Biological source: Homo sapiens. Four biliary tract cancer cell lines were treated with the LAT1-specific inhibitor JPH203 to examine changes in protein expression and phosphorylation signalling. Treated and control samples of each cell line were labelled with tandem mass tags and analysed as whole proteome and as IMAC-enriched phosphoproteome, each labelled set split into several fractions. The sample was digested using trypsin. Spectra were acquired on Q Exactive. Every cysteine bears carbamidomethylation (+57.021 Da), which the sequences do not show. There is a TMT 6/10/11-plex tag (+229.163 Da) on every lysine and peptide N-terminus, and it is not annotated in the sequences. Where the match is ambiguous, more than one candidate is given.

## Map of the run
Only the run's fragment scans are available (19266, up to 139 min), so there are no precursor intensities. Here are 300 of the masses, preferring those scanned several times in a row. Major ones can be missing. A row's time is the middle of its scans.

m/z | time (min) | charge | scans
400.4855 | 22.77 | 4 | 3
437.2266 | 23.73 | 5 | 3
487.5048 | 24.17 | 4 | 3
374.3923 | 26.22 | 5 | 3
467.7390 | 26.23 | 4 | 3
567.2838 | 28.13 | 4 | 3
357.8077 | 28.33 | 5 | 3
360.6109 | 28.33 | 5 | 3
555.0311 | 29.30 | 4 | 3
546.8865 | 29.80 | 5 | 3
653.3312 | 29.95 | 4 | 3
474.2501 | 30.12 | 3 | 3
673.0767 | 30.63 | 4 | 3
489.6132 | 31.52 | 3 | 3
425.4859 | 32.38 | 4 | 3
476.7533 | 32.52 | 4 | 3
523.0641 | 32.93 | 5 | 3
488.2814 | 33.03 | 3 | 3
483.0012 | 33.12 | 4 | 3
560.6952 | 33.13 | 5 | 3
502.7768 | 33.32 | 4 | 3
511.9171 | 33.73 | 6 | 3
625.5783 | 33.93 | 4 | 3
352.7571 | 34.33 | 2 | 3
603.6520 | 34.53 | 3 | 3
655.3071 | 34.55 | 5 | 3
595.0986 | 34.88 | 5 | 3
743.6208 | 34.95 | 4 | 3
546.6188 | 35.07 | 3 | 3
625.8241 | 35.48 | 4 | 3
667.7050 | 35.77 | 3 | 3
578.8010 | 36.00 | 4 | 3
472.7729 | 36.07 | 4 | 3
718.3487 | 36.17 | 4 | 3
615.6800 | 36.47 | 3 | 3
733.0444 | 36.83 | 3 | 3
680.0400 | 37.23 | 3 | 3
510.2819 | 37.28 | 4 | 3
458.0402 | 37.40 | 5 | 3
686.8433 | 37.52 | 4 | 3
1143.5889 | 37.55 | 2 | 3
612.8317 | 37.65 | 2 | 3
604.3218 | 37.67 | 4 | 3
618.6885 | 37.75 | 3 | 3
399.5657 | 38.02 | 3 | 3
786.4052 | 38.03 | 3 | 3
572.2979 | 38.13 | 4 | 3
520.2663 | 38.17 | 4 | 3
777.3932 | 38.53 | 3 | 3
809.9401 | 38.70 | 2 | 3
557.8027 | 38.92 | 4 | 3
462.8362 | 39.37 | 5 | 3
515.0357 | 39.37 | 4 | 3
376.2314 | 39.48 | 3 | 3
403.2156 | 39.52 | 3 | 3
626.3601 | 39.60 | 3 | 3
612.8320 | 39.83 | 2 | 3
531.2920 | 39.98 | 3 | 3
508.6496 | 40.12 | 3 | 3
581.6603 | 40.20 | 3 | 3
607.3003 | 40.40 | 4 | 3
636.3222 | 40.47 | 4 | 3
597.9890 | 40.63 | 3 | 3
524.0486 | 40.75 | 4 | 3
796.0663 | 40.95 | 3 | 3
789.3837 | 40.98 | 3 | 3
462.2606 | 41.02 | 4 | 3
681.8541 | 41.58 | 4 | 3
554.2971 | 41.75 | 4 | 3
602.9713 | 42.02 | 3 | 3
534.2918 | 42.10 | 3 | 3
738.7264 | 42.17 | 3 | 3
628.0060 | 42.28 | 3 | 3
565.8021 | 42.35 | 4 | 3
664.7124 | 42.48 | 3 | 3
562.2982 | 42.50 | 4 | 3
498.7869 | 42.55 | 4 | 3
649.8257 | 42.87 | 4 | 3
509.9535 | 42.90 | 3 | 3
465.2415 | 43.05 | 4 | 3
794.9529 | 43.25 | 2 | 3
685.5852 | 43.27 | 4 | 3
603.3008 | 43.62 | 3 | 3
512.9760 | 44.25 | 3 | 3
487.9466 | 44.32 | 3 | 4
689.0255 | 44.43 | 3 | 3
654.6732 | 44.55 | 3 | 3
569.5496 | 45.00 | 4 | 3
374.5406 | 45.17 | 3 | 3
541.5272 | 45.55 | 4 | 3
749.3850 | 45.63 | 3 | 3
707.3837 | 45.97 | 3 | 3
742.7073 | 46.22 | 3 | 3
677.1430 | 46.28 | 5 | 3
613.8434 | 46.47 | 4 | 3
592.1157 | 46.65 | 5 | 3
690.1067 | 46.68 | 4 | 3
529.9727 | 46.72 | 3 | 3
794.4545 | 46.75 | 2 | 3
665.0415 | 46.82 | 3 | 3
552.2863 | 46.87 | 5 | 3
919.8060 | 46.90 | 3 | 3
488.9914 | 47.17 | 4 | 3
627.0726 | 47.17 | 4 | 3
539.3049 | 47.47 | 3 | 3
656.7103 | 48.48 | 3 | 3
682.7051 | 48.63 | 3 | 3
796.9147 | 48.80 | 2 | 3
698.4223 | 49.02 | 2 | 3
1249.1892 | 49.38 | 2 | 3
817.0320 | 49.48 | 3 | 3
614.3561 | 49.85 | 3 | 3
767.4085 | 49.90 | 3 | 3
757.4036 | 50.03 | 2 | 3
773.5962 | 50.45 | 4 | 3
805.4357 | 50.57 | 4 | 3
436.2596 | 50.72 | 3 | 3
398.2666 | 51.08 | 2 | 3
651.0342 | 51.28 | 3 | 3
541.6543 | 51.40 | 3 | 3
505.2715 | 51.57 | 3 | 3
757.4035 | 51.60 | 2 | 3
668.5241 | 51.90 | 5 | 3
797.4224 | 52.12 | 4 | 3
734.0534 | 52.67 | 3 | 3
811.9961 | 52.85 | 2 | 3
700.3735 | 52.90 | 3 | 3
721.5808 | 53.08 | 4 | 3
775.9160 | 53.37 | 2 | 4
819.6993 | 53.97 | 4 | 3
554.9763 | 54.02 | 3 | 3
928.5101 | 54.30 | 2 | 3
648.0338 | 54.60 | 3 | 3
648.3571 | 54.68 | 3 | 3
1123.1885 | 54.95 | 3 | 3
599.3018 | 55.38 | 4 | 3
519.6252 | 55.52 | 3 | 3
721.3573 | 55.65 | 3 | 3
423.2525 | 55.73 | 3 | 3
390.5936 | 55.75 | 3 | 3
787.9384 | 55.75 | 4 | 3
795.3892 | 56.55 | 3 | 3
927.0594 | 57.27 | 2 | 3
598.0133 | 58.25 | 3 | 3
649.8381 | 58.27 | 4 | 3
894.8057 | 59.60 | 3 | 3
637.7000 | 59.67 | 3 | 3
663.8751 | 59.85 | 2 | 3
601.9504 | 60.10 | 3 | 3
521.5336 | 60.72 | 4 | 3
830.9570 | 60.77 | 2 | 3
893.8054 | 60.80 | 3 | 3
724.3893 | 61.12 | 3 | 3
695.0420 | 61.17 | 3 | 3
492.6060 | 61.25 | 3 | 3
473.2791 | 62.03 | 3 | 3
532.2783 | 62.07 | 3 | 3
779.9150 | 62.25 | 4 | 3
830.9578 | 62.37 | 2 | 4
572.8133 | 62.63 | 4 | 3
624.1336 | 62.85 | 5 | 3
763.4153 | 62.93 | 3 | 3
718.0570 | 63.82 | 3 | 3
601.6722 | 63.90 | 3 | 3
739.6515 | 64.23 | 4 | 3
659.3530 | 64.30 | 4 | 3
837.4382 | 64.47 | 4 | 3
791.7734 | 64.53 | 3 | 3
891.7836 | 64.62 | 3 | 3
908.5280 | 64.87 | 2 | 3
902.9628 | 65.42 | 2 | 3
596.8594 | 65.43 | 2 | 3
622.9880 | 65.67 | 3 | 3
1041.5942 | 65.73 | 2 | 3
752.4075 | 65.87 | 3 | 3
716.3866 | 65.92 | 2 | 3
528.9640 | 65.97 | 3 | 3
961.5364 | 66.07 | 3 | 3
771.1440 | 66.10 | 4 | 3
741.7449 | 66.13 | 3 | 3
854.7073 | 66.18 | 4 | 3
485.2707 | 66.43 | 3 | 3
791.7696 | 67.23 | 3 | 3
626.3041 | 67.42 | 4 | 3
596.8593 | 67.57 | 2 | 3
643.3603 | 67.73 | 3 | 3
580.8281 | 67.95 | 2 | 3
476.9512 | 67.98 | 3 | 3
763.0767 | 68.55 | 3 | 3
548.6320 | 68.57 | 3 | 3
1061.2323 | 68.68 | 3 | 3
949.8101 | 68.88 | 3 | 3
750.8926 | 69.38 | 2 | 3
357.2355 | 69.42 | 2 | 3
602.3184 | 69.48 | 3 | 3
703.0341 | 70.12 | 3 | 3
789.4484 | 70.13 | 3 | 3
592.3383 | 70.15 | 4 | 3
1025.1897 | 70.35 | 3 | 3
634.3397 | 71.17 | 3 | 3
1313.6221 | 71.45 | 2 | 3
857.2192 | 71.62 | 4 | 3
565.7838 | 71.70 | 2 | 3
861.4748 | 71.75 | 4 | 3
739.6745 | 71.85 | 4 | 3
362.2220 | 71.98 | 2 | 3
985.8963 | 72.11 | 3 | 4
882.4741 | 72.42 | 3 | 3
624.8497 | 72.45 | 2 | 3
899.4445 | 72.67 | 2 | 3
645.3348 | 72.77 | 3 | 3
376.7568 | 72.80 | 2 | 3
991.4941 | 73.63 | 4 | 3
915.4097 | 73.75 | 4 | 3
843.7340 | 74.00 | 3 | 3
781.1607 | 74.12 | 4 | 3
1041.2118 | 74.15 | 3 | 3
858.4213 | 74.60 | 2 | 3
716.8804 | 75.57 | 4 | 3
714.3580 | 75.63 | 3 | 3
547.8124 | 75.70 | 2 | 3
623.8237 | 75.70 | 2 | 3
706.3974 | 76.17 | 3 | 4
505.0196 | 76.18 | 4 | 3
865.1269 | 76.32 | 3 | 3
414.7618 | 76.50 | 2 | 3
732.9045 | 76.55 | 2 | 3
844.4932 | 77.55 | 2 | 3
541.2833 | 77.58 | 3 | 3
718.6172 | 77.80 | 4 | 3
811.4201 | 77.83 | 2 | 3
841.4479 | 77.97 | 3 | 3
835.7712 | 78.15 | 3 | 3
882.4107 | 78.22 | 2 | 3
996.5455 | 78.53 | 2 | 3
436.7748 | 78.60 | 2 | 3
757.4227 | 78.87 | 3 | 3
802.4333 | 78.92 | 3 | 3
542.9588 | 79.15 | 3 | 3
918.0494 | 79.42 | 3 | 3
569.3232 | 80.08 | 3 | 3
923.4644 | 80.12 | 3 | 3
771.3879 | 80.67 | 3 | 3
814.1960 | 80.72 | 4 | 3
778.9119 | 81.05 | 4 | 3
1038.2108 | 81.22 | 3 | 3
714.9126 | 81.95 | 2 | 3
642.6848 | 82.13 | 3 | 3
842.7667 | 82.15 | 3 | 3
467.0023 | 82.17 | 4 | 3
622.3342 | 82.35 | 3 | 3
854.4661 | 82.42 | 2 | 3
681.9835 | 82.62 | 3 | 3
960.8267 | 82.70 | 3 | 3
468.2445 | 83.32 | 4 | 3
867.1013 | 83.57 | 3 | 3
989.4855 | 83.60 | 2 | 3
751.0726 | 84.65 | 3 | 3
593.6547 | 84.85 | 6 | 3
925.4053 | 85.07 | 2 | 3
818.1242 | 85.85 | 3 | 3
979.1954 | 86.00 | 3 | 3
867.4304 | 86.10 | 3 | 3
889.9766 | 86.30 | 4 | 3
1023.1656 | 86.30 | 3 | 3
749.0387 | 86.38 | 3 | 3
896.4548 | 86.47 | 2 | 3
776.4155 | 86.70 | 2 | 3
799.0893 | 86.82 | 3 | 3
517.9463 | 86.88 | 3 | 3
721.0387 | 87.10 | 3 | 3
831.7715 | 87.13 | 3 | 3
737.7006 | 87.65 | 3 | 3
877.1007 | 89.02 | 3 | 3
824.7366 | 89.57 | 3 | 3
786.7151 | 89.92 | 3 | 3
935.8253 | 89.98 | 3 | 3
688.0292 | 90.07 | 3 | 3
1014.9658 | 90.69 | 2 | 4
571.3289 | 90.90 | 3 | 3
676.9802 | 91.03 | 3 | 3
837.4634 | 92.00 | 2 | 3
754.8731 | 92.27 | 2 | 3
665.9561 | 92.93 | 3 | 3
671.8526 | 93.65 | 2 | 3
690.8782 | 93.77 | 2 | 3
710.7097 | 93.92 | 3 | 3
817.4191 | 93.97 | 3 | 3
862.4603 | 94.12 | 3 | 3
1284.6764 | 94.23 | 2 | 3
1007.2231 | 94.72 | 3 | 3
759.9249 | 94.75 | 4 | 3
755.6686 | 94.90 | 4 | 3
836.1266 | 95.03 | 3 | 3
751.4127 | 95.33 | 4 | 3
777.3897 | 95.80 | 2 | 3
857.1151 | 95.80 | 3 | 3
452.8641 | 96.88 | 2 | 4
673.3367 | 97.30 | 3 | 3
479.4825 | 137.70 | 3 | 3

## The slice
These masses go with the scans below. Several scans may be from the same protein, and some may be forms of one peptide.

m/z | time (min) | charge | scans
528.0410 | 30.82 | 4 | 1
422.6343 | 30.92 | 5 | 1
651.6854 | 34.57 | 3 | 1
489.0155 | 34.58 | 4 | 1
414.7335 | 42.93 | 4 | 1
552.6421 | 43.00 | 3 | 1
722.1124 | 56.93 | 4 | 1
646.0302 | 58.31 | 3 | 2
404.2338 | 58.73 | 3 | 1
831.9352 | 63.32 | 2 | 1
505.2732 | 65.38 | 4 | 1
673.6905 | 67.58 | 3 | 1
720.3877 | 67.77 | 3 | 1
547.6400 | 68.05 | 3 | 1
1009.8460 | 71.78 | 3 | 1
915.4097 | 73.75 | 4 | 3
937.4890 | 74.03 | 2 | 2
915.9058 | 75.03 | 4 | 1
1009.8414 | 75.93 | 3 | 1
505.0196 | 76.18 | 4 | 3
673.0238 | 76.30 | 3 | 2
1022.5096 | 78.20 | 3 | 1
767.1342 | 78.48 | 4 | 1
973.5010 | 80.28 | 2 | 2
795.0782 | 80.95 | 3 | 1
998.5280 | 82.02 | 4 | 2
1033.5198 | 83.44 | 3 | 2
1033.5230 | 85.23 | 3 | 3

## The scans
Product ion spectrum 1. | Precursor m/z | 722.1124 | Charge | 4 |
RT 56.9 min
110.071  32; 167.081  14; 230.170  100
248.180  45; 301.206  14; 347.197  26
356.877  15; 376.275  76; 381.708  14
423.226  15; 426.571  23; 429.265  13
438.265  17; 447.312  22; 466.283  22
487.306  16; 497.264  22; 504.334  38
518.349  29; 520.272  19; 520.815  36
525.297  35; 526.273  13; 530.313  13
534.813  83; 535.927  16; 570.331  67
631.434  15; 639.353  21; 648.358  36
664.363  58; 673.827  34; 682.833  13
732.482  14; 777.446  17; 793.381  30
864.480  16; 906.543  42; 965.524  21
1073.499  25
Candidates, best first:
#1 KSEAGHASS[+79.9663]PDSEVTSLCQK (prob. 0.80)
#2 KSEAGHAS[+79.9663]SPDSEVTSLCQK (prob. 0.15)
Matched peaks (best match): 110.071 immonium H, 230.170 intact tag, 356.877 b6+++, 376.275 y1+, 466.283 b5++, 487.306 y2-NH3+, 504.334 y2+, 534.813 b6++, 535.927 b11+++, 570.331 b7++, 648.358 b9-H3PO4++, 664.363 y3+, 777.446 y4+, 864.480 y5+, 965.524 y6+

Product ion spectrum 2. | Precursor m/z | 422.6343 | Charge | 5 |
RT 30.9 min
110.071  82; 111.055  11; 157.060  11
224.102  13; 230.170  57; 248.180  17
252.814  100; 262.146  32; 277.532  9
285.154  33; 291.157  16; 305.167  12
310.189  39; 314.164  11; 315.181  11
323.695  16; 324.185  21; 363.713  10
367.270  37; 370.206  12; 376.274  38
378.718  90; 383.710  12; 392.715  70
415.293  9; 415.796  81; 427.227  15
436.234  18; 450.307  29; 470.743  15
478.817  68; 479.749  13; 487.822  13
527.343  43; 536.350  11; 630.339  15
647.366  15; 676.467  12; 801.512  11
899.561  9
Candidates, best first:
#1 RSSSHSSPGS[+79.9663]PKK (prob. 0.55)
#2 RSSSHSS[+79.9663]PGSPKK (prob. 0.30)
#3 RSSSHS[+79.9663]SPGSPKK (prob. 0.15)
Matched peaks (best match): 110.071 immonium H, 230.170 intact tag, 262.146 b5+++, 277.532 y3+++, 291.157 b6+++, 315.181 b4-H2O++, 324.185 b4++, 367.270 y2++, 376.274 y1+, 383.710 b5-H2O++, 392.715 b5++, 415.796 y3++, 427.227 b6-H2O++, 436.234 b6++, 450.307 y4-H3PO4++, 470.743 b7-H2O++, 478.817 y5-H3PO4++, 479.749 b7++, 527.343 y6-H3PO4++, 630.339 b4-NH3+, 647.366 b4+

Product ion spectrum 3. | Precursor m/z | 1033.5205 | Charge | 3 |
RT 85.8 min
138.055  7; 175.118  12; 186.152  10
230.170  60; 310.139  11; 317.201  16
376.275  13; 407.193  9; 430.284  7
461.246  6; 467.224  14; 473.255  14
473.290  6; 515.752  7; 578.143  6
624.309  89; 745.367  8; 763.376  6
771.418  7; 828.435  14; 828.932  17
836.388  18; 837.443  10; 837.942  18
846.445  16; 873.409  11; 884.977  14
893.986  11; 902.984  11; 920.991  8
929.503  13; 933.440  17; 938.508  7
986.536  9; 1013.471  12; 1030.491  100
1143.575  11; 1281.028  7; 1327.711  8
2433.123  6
Candidates, best first:
#1 SSS[+79.9663]TGNLLDKDDLAIPPPDYGAASR (prob. 0.50)
#2 SS[+79.9663]STGNLLDKDDLAIPPPDYGAASR (prob. 0.30)
#3 SSST[+79.9663]GNLLDKDDLAIPPPDYGAASR (prob. 0.15)
Matched peaks (best match): 175.118 y1+, 230.170 intact tag, 310.139 PPD internal, 317.201 b1+, 407.193 PPPD internal, 461.246 y5+, 467.224 y9++, 473.255 b3-H3PO4+, 473.290 DK internal, 515.752 y10++, 624.309 y6+, 745.367 b6-H3PO4+, 836.388 y8+, 837.443 b12-H3PO4++, 837.942 b12-H3PO4++ M+1, 893.986 b13-H3PO4++, 929.503 b14-H3PO4++, 933.440 y9+, 1013.471 y10-NH3+, 1030.491 y10+, 1143.575 y11+

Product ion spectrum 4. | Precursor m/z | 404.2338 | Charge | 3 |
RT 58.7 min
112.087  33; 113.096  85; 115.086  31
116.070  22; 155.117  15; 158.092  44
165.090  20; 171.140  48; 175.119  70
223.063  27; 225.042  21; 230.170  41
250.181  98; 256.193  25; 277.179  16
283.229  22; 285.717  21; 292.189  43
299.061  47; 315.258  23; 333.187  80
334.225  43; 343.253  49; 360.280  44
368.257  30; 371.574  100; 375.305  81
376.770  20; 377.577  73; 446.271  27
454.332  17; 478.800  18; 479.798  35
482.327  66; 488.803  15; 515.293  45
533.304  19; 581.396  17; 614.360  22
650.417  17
Candidates, best first:
#1 LRVS[+79.9663]LGTR (prob. 0.99)
Matched peaks: 112.087 immonium R-NH3, 158.092 y1-NH3+, 175.119 y1+, 230.170 intact tag, 250.181 b2++, 315.258 a1+, 333.187 y3+, 334.225 b4-H3PO4++, 343.253 b1+, 371.574 precursor-H3PO4+++, 446.271 y4+, 482.327 b2-NH3+, 515.293 y5-H3PO4+, 581.396 b3-NH3+, 614.360 y6-H3PO4+

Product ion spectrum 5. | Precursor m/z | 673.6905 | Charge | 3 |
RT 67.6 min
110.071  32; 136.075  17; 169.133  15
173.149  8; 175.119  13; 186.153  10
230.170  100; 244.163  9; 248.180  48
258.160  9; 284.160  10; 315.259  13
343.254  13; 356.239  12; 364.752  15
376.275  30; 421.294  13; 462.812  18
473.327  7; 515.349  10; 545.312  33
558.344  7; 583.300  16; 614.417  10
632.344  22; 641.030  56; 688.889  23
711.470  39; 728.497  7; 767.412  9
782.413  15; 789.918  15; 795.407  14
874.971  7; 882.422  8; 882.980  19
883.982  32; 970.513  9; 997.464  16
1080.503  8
Candidates, best first:
#1 LSDSYS[+79.9663]N[+0.9840]TLPVRK (prob. 0.85)
#2 none of these (prob. 0.15)
Matched peaks: 136.075 immonium Y, 230.170 intact tag, 315.259 a1+, 343.254 b1+, 356.239 y4-NH3++, 364.752 y4++, 376.275 y1+, 421.294 y5++, 462.812 y6-H2O++, 515.349 y2-NH3+, 545.312 b3+, 614.417 y3-NH3+, 632.344 b4+, 641.030 precursor-H3PO4+++, 688.889 y10-H3PO4++, 711.470 y4-NH3+, 728.497 y4+, 767.412 a5+, 789.918 y12-H3PO4++, 795.407 b5+, 1080.503 b8-H3PO4+

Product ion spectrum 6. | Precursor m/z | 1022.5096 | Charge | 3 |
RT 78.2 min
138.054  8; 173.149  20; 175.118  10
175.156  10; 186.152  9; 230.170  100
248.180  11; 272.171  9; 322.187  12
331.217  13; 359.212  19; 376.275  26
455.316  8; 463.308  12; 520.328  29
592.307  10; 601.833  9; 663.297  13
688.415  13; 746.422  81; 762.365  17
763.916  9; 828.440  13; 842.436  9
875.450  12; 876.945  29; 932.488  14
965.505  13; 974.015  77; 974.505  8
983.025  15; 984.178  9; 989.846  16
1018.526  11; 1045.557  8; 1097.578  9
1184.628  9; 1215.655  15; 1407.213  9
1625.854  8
Candidates, best first:
#1 ESGCVLGLRPGAQES[+79.9663]PVSWPEGSK (prob. 0.99)
Matched peaks: 230.170 intact tag, 331.217 a1+, 359.212 b1+, 376.275 y1+, 463.308 y2+, 520.328 y3+, 663.297 b4+, 746.422 y5+, 762.365 b5+, 842.436 b14++, 875.450 b6+, 876.945 b15-H3PO4++, 989.846 precursor-H3PO4+++, 1018.526 b18-H3PO4++, 1045.557 b8+, 1184.628 b9-NH3+, 1215.655 y9+

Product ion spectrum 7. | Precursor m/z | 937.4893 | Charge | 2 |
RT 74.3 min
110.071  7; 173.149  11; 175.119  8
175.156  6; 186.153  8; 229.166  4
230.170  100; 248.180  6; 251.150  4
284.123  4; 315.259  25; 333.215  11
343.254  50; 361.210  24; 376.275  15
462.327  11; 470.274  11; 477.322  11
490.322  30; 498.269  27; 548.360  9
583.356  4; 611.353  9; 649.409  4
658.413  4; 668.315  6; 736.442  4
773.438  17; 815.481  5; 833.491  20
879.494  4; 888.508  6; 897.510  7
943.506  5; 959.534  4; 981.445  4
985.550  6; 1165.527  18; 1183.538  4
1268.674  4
Candidates, best first:
#1 LFPADTS[+79.9663]PSTATK (prob. 0.85)
#2 LFPADT[+79.9663]SPSTATK (prob. 0.15)
Matched peaks (best match): 230.170 intact tag, 284.123 PAD internal, 315.259 a1+, 343.254 b1+, 376.275 y1+, 462.327 a2+, 477.322 y2+, 490.322 b2+, 548.360 y3+, 649.409 y4+, 658.413 b4+, 736.442 y5+, 773.438 b5+, 815.481 y6-H2O+, 833.491 y6+, 943.506 b7-H3PO4+

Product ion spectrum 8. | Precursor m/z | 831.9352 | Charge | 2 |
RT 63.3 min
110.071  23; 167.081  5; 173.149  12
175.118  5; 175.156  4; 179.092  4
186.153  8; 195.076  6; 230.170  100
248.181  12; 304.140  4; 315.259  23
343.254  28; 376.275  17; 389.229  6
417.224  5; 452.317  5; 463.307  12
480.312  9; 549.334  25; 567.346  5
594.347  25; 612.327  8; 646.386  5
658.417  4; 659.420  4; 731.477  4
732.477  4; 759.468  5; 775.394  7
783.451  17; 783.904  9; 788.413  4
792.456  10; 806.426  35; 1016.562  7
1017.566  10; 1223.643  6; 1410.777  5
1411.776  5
Candidates, best first:
#1 IHS[+79.9663]PIPDMSK (prob. 0.99)
Matched peaks: 110.071 immonium H, 230.170 intact tag, 315.259 a1+, 343.254 b1+, 376.275 y1+, 452.317 a2+, 463.307 y2+, 480.312 b2+, 549.334 b3-H3PO4+, 594.347 y3+, 646.386 b4-H3PO4+, 759.468 b5-H3PO4+, 788.413 y5-H2O+, 806.426 y5+, 1016.562 y7+, 1017.566 y7+ M+1

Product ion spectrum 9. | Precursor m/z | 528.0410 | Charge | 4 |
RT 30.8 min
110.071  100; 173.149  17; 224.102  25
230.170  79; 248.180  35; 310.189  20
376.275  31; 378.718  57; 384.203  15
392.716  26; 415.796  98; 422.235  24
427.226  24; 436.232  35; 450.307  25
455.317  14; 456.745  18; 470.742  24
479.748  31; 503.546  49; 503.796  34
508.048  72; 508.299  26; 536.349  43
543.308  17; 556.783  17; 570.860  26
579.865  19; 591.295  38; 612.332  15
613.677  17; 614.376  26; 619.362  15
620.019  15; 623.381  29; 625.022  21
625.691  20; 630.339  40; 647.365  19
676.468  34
Candidates, best first:
#1 RSSSHSSPGS[+79.9663]PKK (prob. 0.80)
#2 RSSSHSS[+79.9663]PGSPKK (prob. 0.15)
Matched peaks (best match): 110.071 immonium H, 230.170 intact tag, 376.275 y1+, 384.203 b5-NH3++, 392.716 b5++, 415.796 y3++, 427.226 b6-H2O++, 436.232 b6++, 450.307 y4-H3PO4++, 455.317 PK internal, 470.742 b7-H2O++, 479.748 b7++, 503.546 precursor-H3PO4++++, 503.796 precursor-H3PO4++++ M+1, 543.308 b3-NH3+, 556.783 b9++, 570.860 y7-H3PO4++, 591.295 b10-H3PO4++, 614.376 y8-H3PO4++, 630.339 b4-NH3+, 647.365 b4+

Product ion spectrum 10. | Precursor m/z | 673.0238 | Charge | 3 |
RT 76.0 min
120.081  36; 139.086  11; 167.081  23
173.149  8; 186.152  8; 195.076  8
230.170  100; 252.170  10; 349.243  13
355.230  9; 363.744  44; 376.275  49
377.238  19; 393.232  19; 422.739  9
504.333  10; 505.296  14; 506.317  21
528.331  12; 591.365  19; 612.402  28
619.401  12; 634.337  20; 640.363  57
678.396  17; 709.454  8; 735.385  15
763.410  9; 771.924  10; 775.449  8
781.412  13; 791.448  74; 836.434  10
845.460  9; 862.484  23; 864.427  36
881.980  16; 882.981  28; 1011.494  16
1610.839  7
Candidates, best first:
#1 FQETEFLS[+79.9663]PPRK (prob. 0.99)
Matched peaks: 120.081 immonium F, 230.170 intact tag, 349.243 a1+, 355.230 y4-NH3++, 363.744 y4++, 376.275 y1+, 377.238 b1+, 505.296 b2+, 528.331 y7-H3PO4++, 612.402 y3-NH3+, 634.337 b3+, 640.363 precursor-H3PO4+++, 709.454 y4-NH3+, 735.385 b4+, 771.924 y11-H3PO4++, 836.434 a5+, 864.427 b5+, 1011.494 b6+

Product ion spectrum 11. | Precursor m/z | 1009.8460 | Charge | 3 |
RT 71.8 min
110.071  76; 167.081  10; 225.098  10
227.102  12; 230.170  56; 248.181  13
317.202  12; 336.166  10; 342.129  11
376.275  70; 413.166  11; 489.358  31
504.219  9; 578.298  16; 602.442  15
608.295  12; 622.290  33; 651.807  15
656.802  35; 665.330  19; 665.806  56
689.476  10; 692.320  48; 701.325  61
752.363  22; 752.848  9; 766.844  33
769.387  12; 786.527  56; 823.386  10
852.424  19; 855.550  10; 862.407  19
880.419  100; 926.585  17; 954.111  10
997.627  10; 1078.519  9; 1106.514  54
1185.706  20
Candidates, best first:
#1 SSSSSSQPEHSAMLVSTAAS[+79.9663]PSLIK (prob. 0.99)
Matched peaks: 110.071 immonium H, 225.098 HS internal, 227.102 PE internal, 230.170 intact tag, 317.202 b1+, 376.275 y1+, 489.358 y2+, 578.298 b4+, 602.442 y3+, 622.290 b10++, 656.802 b11-H2O++, 665.330 b5+, 665.806 b11++, 689.476 y4+, 692.320 b12-H2O++, 701.325 b12++, 752.363 b6+, 766.844 b13++, 786.527 y5+, 823.386 b14++, 852.424 a7+, 855.550 y6-H3PO4+, 862.407 b7-H2O+, 880.419 b7+, 926.585 y7-H3PO4+, 997.627 y8-H3PO4+, 1078.519 a9+, 1106.514 b9+, 1185.706 y10-H3PO4+

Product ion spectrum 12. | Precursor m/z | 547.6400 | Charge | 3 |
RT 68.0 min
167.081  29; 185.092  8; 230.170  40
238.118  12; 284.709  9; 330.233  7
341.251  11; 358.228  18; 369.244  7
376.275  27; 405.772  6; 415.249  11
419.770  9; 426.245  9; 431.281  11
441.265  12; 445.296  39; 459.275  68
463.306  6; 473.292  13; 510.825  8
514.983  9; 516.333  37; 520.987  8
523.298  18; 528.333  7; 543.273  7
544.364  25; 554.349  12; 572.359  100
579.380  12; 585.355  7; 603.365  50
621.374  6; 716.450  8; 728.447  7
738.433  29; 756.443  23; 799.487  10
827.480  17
Candidates, best first:
#1 GATLPSALSAS[+79.9663]K (prob. 0.95)
Matched peaks: 167.081 PS-H2O internal, 185.092 PS internal, 230.170 intact tag, 330.233 a2+, 358.228 b2+, 376.275 y1+, 431.281 a3+, 441.265 b3-H2O+, 445.296 y2-H3PO4+, 459.275 b3+, 514.983 precursor-H3PO4+++, 516.333 y3-H3PO4+, 543.273 y2+, 544.364 a4+, 554.349 b4-H2O+, 572.359 b4+, 603.365 y4-H3PO4+, 716.450 y5-H3PO4+, 728.447 a6+, 738.433 b6-H2O+, 756.443 b6+, 799.487 a7+, 827.480 b7+

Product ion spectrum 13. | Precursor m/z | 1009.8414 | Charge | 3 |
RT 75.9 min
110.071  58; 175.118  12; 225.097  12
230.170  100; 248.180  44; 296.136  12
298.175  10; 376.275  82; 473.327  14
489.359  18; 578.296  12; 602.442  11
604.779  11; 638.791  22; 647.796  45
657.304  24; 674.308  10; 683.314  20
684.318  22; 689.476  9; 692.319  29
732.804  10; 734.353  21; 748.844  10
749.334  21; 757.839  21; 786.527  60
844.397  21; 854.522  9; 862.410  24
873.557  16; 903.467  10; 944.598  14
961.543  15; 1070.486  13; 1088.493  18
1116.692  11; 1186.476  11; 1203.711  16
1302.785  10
Candidates, best first:
#1 SSSSS[+79.9663]SQPEHSAMLVSTAASPSLIK (prob. 0.45)
#2 SSSSSS[+79.9663]QPEHSAMLVSTAASPSLIK (prob. 0.45)
Matched peaks (best match): 110.071 immonium H, 225.097 HS internal, 230.170 intact tag, 296.136 HSA internal, 298.175 PSL internal, 376.275 y1+, 489.359 y2+, 578.296 b4+, 602.442 y3+, 689.476 y4+, 692.319 b12-H3PO4++, 734.353 b6-H3PO4+, 757.839 b13-H3PO4++, 786.527 y5+, 862.410 b7-H3PO4+, 873.557 y6+, 944.598 y7+, 1088.493 b9-H3PO4+, 1186.476 b9+, 1203.711 y10+, 1302.785 y11+

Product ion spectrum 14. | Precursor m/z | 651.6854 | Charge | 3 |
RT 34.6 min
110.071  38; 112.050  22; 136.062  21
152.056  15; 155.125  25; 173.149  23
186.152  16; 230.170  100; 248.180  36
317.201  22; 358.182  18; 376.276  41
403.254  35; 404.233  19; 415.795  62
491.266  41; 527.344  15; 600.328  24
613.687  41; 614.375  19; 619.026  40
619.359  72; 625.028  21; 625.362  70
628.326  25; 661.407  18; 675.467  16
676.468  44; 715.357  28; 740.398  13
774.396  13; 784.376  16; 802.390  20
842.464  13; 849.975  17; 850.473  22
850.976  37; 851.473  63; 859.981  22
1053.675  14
Candidates, best first:
#1 SSSHSSPGS[+79.9663]PKK (prob. 0.99)
Matched peaks: 110.071 immonium H, 230.170 intact tag, 317.201 b1+, 358.182 b5++, 376.276 y1+, 404.233 b2+, 415.795 y3++, 491.266 b3+, 527.344 y6-H3PO4++, 600.328 a4+, 614.375 y8-H3PO4++, 619.026 precursor-H3PO4+++, 619.359 precursor-H3PO4+++ M+1, 628.326 b4+, 715.357 b5+, 740.398 b11-H3PO4++, 774.396 a6+, 784.376 b6-H2O+, 802.390 b6+, 1053.675 y6-H3PO4+

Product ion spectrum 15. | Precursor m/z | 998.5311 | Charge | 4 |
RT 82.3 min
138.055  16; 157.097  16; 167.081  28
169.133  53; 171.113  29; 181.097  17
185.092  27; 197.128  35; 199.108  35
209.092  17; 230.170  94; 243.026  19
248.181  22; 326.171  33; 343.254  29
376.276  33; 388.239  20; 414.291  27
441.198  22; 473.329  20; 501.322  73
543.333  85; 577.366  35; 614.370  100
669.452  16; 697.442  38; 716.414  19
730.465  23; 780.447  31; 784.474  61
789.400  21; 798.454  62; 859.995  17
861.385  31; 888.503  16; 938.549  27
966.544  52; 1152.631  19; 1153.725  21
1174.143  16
Candidates, best first:
#1 LAEAPSPAPTPSPTPVEDLGPQTSTS[+79.9663]PGRLPLSGK (prob. 0.25)
#2 LAEAPSPAPT[+79.9663]PSPTPVEDLGPQTSTSPGRLPLSGK (prob. 0.15)
#3 LAEAPSPAPTPS[+79.9663]PTPVEDLGPQTSTSPGRLPLSGK (prob. 0.15)
#4 LAEAPSPAPTPSPTPVEDLGPQTS[+79.9663]TSPGRLPLSGK (prob. 0.10)
#5 none of these (prob. 0.35)
Matched peaks (best match): 230.170 intact tag, 326.171 PVE internal, 343.254 b1+, 376.276 y1+, 414.291 b2+, 441.198 PVED internal, 543.333 b3+, 577.366 y9++, 614.370 b4+, 730.465 y5+, 780.447 b6-H2O+, 798.454 b6+, 938.549 a8+, 966.544 b8+, 1153.725 y9+, 1174.143 y21-H3PO4++

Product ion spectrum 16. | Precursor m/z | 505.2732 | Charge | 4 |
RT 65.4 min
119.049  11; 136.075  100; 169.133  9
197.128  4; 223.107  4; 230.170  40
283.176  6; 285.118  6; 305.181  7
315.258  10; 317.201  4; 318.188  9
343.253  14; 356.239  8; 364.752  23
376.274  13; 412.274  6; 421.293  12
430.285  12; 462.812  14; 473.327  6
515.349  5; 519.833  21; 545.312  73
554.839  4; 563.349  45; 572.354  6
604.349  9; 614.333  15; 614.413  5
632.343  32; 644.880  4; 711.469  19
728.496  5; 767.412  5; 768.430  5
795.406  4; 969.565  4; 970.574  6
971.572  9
Compared with scan 5, this peptide measures about 0.99 Da lighter. Recurring here: that scan's b1+, b3+, b4+, b5+, y1+, y4+, y4++ and y5++.
Candidates, best first:
#1 LSDSYSNT[+79.9663]LPVRK (prob. 0.98)
Matched peaks: 136.075 immonium Y, 169.133 PV-CO internal, 197.128 PV internal, 230.170 intact tag, 315.258 a1+, 343.253 b1+, 356.239 y4-NH3++, 364.752 y4++, 376.274 y1+, 412.274 b2-H2O+, 421.293 y5++, 430.285 b2+, 462.812 y6-H3PO4++, 515.349 y2-NH3+, 519.833 y7-H3PO4++, 545.312 b3+, 563.349 y8-H3PO4++, 604.349 a4+, 614.333 b4-H2O+, 614.413 y3-NH3+, 632.343 b4+, 644.880 y9-H3PO4++, 711.469 y4-NH3+, 728.496 y4+, 767.412 a5+, 795.406 b5+

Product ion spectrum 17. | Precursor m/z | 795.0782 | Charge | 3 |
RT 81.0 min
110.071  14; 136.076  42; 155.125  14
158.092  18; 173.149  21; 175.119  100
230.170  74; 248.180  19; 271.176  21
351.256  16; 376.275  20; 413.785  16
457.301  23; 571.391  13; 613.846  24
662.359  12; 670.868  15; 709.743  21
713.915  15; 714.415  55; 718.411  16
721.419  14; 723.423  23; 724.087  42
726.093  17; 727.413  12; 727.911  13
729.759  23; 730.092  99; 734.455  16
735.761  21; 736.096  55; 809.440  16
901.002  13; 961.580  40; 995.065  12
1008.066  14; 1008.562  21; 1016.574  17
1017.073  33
Candidates, best first:
#1 KRT[+79.9663]SS[+79.9663]EDNLYLAVLR (prob. 0.60)
#2 KRTS[+79.9663]S[+79.9663]EDNLYLAVLR (prob. 0.25)
#3 KRT[+79.9663]S[+79.9663]SEDNLYLAVLR (prob. 0.05)
Matched peaks (best match): 136.076 immonium Y, 158.092 y1-NH3+, 175.119 y1+, 230.170 intact tag, 271.176 y2-NH3+, 413.785 b3-H3PO4++, 457.301 b4-H3PO4++, 571.391 y5+, 734.455 y6+, 961.580 y8+

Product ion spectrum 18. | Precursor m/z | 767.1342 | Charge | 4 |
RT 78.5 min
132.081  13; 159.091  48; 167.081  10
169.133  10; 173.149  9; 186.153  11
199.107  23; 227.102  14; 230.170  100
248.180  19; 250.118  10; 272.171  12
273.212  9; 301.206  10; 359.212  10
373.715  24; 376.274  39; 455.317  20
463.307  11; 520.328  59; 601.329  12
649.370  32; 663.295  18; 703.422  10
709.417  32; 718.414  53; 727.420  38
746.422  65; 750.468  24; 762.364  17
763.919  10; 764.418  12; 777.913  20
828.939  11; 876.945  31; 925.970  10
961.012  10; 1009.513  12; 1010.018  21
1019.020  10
The same neutral mass as scan 6, at another charge and at about the same time. Recurring here: scan 6's b1+, b4+, b5+, y1+, y2+, y3+ and y5+.
Candidates, best first:
#1 ESGCVLGLRPGAQES[+79.9663]PVSWPEGSK (prob. 0.90)
Matched peaks: 159.091 immonium W, 199.107 PE-CO internal, 227.102 PE internal, 230.170 intact tag, 359.212 b1+, 373.715 y5++, 376.274 y1+, 463.307 y2+, 520.328 y3+, 601.329 b9++, 649.370 y4+, 663.295 b4+, 746.422 y5+, 762.364 b5+, 777.913 b13++, 876.945 b15-H3PO4++

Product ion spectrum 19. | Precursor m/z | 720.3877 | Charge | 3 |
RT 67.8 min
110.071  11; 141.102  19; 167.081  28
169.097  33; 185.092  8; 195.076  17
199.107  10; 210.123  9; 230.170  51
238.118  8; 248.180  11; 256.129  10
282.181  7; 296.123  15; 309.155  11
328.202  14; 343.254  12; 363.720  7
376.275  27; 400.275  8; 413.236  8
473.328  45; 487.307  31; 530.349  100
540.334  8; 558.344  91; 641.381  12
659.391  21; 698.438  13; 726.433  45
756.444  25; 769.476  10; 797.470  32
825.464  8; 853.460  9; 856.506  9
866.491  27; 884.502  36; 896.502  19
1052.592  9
Candidates, best first:
#1 LGSAPAASPALAS[+79.9663]PEGPK (prob. 0.99)
Matched peaks: 141.102 AP-CO internal, 167.081 SP-H2O internal, 169.097 AP internal, 185.092 SP internal, 230.170 intact tag, 238.118 SAP-H2O internal, 256.129 SAP internal, 282.181 PAL internal, 343.254 b1+, 376.275 y1+, 400.275 b2+, 413.236 y6-H3PO4++, 473.328 y2+, 487.307 b3+, 530.349 y3+, 540.334 b4-H2O+, 558.344 b4+, 641.381 y4-H2O+, 659.391 y4+, 698.438 a6+, 726.433 b6+, 756.444 y5+, 769.476 a7+, 797.470 b7+, 825.464 y6-H3PO4+, 856.506 a8+, 866.491 b8-H2O+, 884.502 b8+, 896.502 y7-H3PO4+, 1052.592 b10+

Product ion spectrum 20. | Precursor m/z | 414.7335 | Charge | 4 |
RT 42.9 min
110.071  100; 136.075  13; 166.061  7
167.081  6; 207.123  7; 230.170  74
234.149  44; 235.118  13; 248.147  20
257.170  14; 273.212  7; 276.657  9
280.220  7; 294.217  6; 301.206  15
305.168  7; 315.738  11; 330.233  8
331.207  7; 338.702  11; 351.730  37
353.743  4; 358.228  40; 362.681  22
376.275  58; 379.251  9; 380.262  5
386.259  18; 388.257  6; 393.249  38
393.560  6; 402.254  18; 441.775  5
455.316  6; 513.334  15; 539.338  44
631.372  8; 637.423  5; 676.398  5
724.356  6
Candidates, best first:
#1 KDT[+79.9663]PHYK (prob. 0.99)
Matched peaks: 110.071 immonium H, 136.075 immonium Y, 207.123 PH-CO internal, 230.170 intact tag, 235.118 PH internal, 294.217 b1++, 338.702 y3++, 351.730 b2++, 376.275 y1+, 393.249 b3-H3PO4++, 441.775 b4-H3PO4++, 539.338 y2+, 676.398 y3+

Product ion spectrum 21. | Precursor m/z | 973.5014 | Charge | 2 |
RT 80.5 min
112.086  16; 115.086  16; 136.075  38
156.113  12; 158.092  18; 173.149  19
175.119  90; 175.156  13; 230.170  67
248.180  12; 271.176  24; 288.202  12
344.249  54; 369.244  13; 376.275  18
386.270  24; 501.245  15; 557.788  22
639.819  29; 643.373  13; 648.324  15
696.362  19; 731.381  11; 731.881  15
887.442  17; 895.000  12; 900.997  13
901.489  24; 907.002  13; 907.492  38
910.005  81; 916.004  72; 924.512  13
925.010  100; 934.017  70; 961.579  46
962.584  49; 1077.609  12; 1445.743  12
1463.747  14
Candidates, best first:
#1 RTSS[+79.9663]EDNLYLAVLR (prob. 0.55)
#2 RTS[+79.9663]SEDNLYLAVLR (prob. 0.25)
#3 RT[+79.9663]SSEDNLYLAVLR (prob. 0.15)
Matched peaks (best match): 112.086 immonium R-NH3, 136.075 immonium Y, 158.092 y1-NH3+, 175.119 y1+, 230.170 intact tag, 271.176 y2-NH3+, 288.202 y2+, 386.270 b1+, 501.245 b7-H3PO4++, 557.788 b8-H3PO4++, 643.373 b4-H3PO4+, 731.381 b11-H3PO4++, 731.881 y13-H3PO4++, 887.442 b6-H3PO4+, 924.512 precursor-H3PO4++, 961.579 y8+, 962.584 y8+ M+1

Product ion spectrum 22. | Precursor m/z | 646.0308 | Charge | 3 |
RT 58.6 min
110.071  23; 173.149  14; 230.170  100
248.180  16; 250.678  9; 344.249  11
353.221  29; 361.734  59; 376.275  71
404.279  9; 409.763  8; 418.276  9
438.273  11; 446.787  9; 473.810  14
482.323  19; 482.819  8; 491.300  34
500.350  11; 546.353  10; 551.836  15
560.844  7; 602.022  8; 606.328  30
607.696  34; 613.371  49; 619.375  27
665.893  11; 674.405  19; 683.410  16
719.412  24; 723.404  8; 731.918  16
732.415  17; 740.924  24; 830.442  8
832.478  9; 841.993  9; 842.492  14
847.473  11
Candidates, best first:
#1 RRPT[+79.9663]LGVQLDDK (prob. 0.99)
Matched peaks: 230.170 intact tag, 361.734 b4-H3PO4++, 376.275 y1+, 418.276 b5-H3PO4++, 446.787 b6-H3PO4++, 491.300 y2+, 606.328 y3+, 613.371 precursor-H3PO4+++, 674.405 b10-H3PO4++, 719.412 y4+, 723.404 b10++, 731.918 b11-H3PO4++, 732.415 b11-H3PO4++ M+1, 830.442 y5-NH3+, 847.473 y5+

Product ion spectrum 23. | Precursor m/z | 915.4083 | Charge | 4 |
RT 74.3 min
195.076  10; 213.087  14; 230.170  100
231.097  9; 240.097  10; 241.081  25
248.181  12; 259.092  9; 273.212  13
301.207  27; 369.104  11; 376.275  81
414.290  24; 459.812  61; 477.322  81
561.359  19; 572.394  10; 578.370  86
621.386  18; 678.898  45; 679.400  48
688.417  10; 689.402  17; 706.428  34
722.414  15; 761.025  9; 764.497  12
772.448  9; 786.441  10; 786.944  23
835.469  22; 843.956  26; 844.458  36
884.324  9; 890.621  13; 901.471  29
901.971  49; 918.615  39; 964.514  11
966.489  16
Candidates, best first:
#1 ALFKPPEDSQDDES[+79.9663]DS[+79.9663]DAEEEQTTK (prob. 0.99)
Matched peaks: 230.170 intact tag, 231.097 EE-CO internal, 241.081 EE-H2O internal, 259.092 EE internal, 273.212 a1+, 301.207 b1+, 376.275 y1+, 414.290 b2+, 459.812 b4++, 477.322 y2+, 561.359 b3+, 578.370 y3+, 621.386 b7++, 678.898 b8++, 679.400 b8++ M+1, 688.417 y4-H2O+, 689.402 y4-NH3+, 706.428 y4+, 722.414 b9++, 786.441 b10++, 835.469 y5+, 843.956 b11++, 844.458 b11++ M+1, 890.621 a4+, 901.471 b12++, 901.971 b12++ M+1, 918.615 b4+, 964.514 y6+

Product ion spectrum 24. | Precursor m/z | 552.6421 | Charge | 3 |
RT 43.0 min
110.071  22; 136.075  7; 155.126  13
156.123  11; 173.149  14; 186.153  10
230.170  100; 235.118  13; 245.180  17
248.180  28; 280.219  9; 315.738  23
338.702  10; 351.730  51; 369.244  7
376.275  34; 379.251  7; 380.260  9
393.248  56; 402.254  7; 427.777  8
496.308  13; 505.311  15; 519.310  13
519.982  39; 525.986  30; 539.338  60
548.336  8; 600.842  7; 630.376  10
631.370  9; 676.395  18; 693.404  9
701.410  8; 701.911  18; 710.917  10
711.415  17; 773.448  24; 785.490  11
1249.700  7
Same neutral mass as scan 20, at another charge and at about the same time. Recurring here: scan 20's b2++, y1+, y2+, y3+ and y3++.
Candidates, best first:
#1 KDT[+79.9663]PHYK (prob. 0.99)
Matched peaks: 110.071 immonium H, 136.075 immonium Y, 230.170 intact tag, 235.118 PH internal, 338.702 y3++, 351.730 b2++, 376.275 y1+, 393.248 b3-H3PO4++, 519.982 precursor-H3PO4+++, 539.338 y2+, 676.395 y3+, 773.448 y4+, 785.490 b3-H3PO4+

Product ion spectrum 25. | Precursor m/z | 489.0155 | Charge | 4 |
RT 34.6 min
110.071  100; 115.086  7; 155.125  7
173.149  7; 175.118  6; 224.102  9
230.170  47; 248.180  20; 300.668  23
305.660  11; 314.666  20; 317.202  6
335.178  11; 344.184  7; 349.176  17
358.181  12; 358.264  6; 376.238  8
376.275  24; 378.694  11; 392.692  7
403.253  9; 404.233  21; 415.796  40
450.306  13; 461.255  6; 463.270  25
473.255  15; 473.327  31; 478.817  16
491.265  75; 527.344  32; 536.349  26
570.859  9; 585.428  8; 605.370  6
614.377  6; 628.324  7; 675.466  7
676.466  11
The same neutral mass as scan 14, in a different charge state and at about the same time. Recurring here: that scan's b1+, b2+, b3+, b4+, b5++, y1+ and y3++.
Candidates, best first:
#1 SSSHSSPGS[+79.9663]PKK (prob. 0.80)
#2 SSSHSS[+79.9663]PGSPKK (prob. 0.15)
Matched peaks (best match): 110.071 immonium H, 230.170 intact tag, 305.660 b4-H2O++, 314.666 b4++, 317.202 b1+, 349.176 b5-H2O++, 358.181 b5++, 358.264 y1-H2O+, 376.238 a2+, 376.275 y1+, 392.692 b6-H2O++, 404.233 b2+, 415.796 y3++, 450.306 y4-H3PO4++, 463.270 a3+, 473.255 b3-H2O+, 478.817 y5-H3PO4++, 491.265 b3+, 527.344 y6-H3PO4++, 570.859 y7-H3PO4++, 614.377 y8-H3PO4++, 628.324 b4+

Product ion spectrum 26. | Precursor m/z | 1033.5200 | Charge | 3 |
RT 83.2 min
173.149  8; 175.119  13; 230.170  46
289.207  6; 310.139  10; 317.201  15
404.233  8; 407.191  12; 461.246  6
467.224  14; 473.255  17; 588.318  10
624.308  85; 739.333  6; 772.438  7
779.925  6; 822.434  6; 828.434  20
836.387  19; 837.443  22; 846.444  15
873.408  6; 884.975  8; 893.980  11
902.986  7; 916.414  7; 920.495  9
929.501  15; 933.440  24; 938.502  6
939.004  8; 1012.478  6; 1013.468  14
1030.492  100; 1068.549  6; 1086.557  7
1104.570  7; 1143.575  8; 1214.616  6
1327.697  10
Candidates, best first:
#1 SSS[+79.9663]TGNLLDKDDLAIPPPDYGAASR (prob. 0.75)
#2 SSST[+79.9663]GNLLDKDDLAIPPPDYGAASR (prob. 0.20)
Matched peaks (best match): 175.119 y1+, 230.170 intact tag, 289.207 a1+, 310.139 PPD internal, 317.201 b1+, 404.233 b2+, 407.191 PPPD internal, 461.246 y5+, 467.224 y9++, 473.255 b3-H3PO4+, 588.318 DKD internal, 624.308 y6+, 739.333 y7+, 779.925 b11-H3PO4++, 836.387 y8+, 837.443 b12-H3PO4++, 893.980 b13-H3PO4++, 916.414 y9-NH3+, 929.501 b14-H3PO4++, 933.440 y9+, 1012.478 y10-H2O+, 1013.468 y10-NH3+, 1030.492 y10+, 1086.557 b9-H3PO4+, 1143.575 y11+, 1214.616 y12+, 1327.697 y13+

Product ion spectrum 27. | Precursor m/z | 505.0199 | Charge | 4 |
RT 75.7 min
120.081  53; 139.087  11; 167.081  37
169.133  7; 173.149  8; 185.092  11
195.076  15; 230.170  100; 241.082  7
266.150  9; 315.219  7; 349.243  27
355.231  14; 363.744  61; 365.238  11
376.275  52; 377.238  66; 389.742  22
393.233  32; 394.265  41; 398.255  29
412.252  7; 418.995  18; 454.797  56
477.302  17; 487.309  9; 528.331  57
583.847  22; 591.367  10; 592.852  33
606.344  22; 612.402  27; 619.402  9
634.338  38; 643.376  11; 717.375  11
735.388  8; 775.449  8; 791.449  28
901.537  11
The same neutral mass as scan 10, at another charge and at about the same time. Shared peaks include that scan's b1+, b3+, b4+, y1+ and y4++.
Candidates, best first:
#1 FQETEFLS[+79.9663]PPRK (prob. 0.99)
Matched peaks: 120.081 immonium F, 230.170 intact tag, 315.219 y3++, 349.243 a1+, 355.231 y4-NH3++, 363.744 y4++, 376.275 y1+, 377.238 b1+, 398.255 y5-H3PO4++, 454.797 y6-H3PO4++, 477.302 a2+, 528.331 y7-H3PO4++, 592.852 y8-H3PO4++, 606.344 a3+, 612.402 y3-NH3+, 634.338 b3+, 643.376 y9-H3PO4++, 717.375 b4-H2O+, 735.388 b4+

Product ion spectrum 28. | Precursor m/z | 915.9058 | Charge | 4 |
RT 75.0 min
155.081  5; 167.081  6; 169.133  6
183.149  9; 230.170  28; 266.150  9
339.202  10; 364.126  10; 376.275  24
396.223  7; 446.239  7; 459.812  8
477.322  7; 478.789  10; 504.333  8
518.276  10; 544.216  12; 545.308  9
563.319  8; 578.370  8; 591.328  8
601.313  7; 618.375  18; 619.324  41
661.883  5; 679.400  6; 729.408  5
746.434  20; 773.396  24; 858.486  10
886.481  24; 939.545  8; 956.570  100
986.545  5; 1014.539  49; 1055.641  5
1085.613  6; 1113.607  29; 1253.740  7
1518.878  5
Candidates, best first:
#1 ALFKPPEDS[+79.9663]QDDES[+79.9663]DSDAEEEQTTK selected as M+2 (prob. 0.20)
#2 ALFKPPEDS[+79.9663]QDDESDS[+79.9663]DAEEEQTTK selected as M+2 (prob. 0.20)
#3 ALFKPPEDSQDDES[+79.9663]DS[+79.9663]DAEEEQTTK selected as M+2 (prob. 0.15)
#4 none of these (prob. 0.45)
Matched peaks (best match): 230.170 intact tag, 376.275 y1+, 459.812 b4++, 477.322 y2+, 578.370 y3+

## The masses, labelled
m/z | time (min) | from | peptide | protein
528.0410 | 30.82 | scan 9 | RSSSHSSPGS[+79.9663]PKK (site uncertain) | ZCCHC8
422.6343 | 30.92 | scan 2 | RSSSHSSPGS[+79.9663]PKK (site uncertain) | ZCCHC8
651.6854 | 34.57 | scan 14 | SSSHSSPGS[+79.9663]PKK | ZCCHC8
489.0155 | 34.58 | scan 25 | SSSHSSPGS[+79.9663]PKK (site uncertain) | ZCCHC8
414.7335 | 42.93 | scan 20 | KDT[+79.9663]PHYK | SCRIB
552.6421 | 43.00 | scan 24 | KDT[+79.9663]PHYK | SCRIB
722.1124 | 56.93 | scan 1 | KSEAGHASS[+79.9663]PDSEVTSLCQK (site uncertain) | ZCCHC8
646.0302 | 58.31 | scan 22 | RRPT[+79.9663]LGVQLDDK | THOC5
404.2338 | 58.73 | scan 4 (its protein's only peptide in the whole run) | LRVS[+79.9663]LGTR | TUBGCP3 (rests on one peptide)
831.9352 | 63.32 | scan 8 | IHS[+79.9663]PIPDMSK | ZCCHC8
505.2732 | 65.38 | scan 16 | LSDSYSNT[+79.9663]LPVRK | BAIAP2
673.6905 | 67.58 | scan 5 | LSDSYS[+79.9663]N[+0.9840]TLPVRK | BAIAP2
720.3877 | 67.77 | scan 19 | LGSAPAASPALAS[+79.9663]PEGPK | CCDC9B
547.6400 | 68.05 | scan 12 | GATLPSALSAS[+79.9663]K | BAIAP2
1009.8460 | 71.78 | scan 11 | SSSSSSQPEHSAMLVSTAAS[+79.9663]PSLIK | TMPO
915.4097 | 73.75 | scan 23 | ALFKPPEDSQDDES[+79.9663]DS[+79.9663]DAEEEQTTK | THOC5
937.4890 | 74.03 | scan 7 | LFPADTS[+79.9663]PSTATK (site uncertain) | ZCCHC8
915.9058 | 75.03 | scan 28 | ALFKPPEDS[+79.9663]QDDES[+79.9663]DSDAEEEQTTK selected as M+2 (only a guess) | THOC5, if the peptide is right
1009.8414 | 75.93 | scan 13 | SSSSS[+79.9663]SQPEHSAMLVSTAASPSLIK (site uncertain) | TMPO
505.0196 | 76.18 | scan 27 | FQETEFLS[+79.9663]PPRK | TMPO
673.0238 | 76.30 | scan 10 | FQETEFLS[+79.9663]PPRK | TMPO
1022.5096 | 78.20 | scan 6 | ESGCVLGLRPGAQES[+79.9663]PVSWPEGSK | CCDC9B
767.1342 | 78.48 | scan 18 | ESGCVLGLRPGAQES[+79.9663]PVSWPEGSK | CCDC9B
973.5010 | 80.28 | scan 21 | RTSS[+79.9663]EDNLYLAVLR (site uncertain) | PLEC
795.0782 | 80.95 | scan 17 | KRT[+79.9663]SS[+79.9663]EDNLYLAVLR (site uncertain) | PLEC
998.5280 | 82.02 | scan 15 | LAEAPSPAPTPSPTPVEDLGPQTSTS[+79.9663]PGRLPLSGK (only a guess) | SCRIB, if the peptide is right
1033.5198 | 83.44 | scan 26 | SSS[+79.9663]TGNLLDKDDLAIPPPDYGAASR (site uncertain) | BAIAP2
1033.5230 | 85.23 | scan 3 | SSS[+79.9663]TGNLLDKDDLAIPPPDYGAASR (site uncertain) | BAIAP2

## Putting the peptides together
- Scans 1, 2, 7, 8, 9, 14 and 25: 5 peptides of Zinc finger CCHC domain-containing protein 8 (ZCCHC8, Q6NZY4). These scans cover residues 418-430, 590-609 and 643-665 of its 707 residues.
- Scans 3, 5, 12, 16 and 26: 3 peptides of BAR/IMD domain-containing adapter protein 2 (BAIAP2, Q9UQB8). These scans cover residues 251-262, 333-345 and 452-476 of its 552 residues.
- Scans 6, 18 and 19: 2 peptides of Coiled-coil domain-containing protein 9B (CCDC9B, Q6ZUT6). These scans cover residues 380-397 and 434-457 of its 534 residues.
- Scans 10, 11, 13 and 27: 2 peptides of Lamina-associated polypeptide 2, isoform alpha (TMPO, P42166). These scans cover residues 291-315 and 417-428 of its 694 residues.
- Scans 17 and 21: 2 peptides of Isoform 4 of Plectin (PLEC, Q15149-4). These scans cover residues 17-31 of its 4547 residues.
- Scans 22 and 23: 2 peptides of THO complex subunit 5 (THOC5, Q13769). These scans cover residues 299-323 and 325-336 of its 683 residues. Scan 28 may belong here too.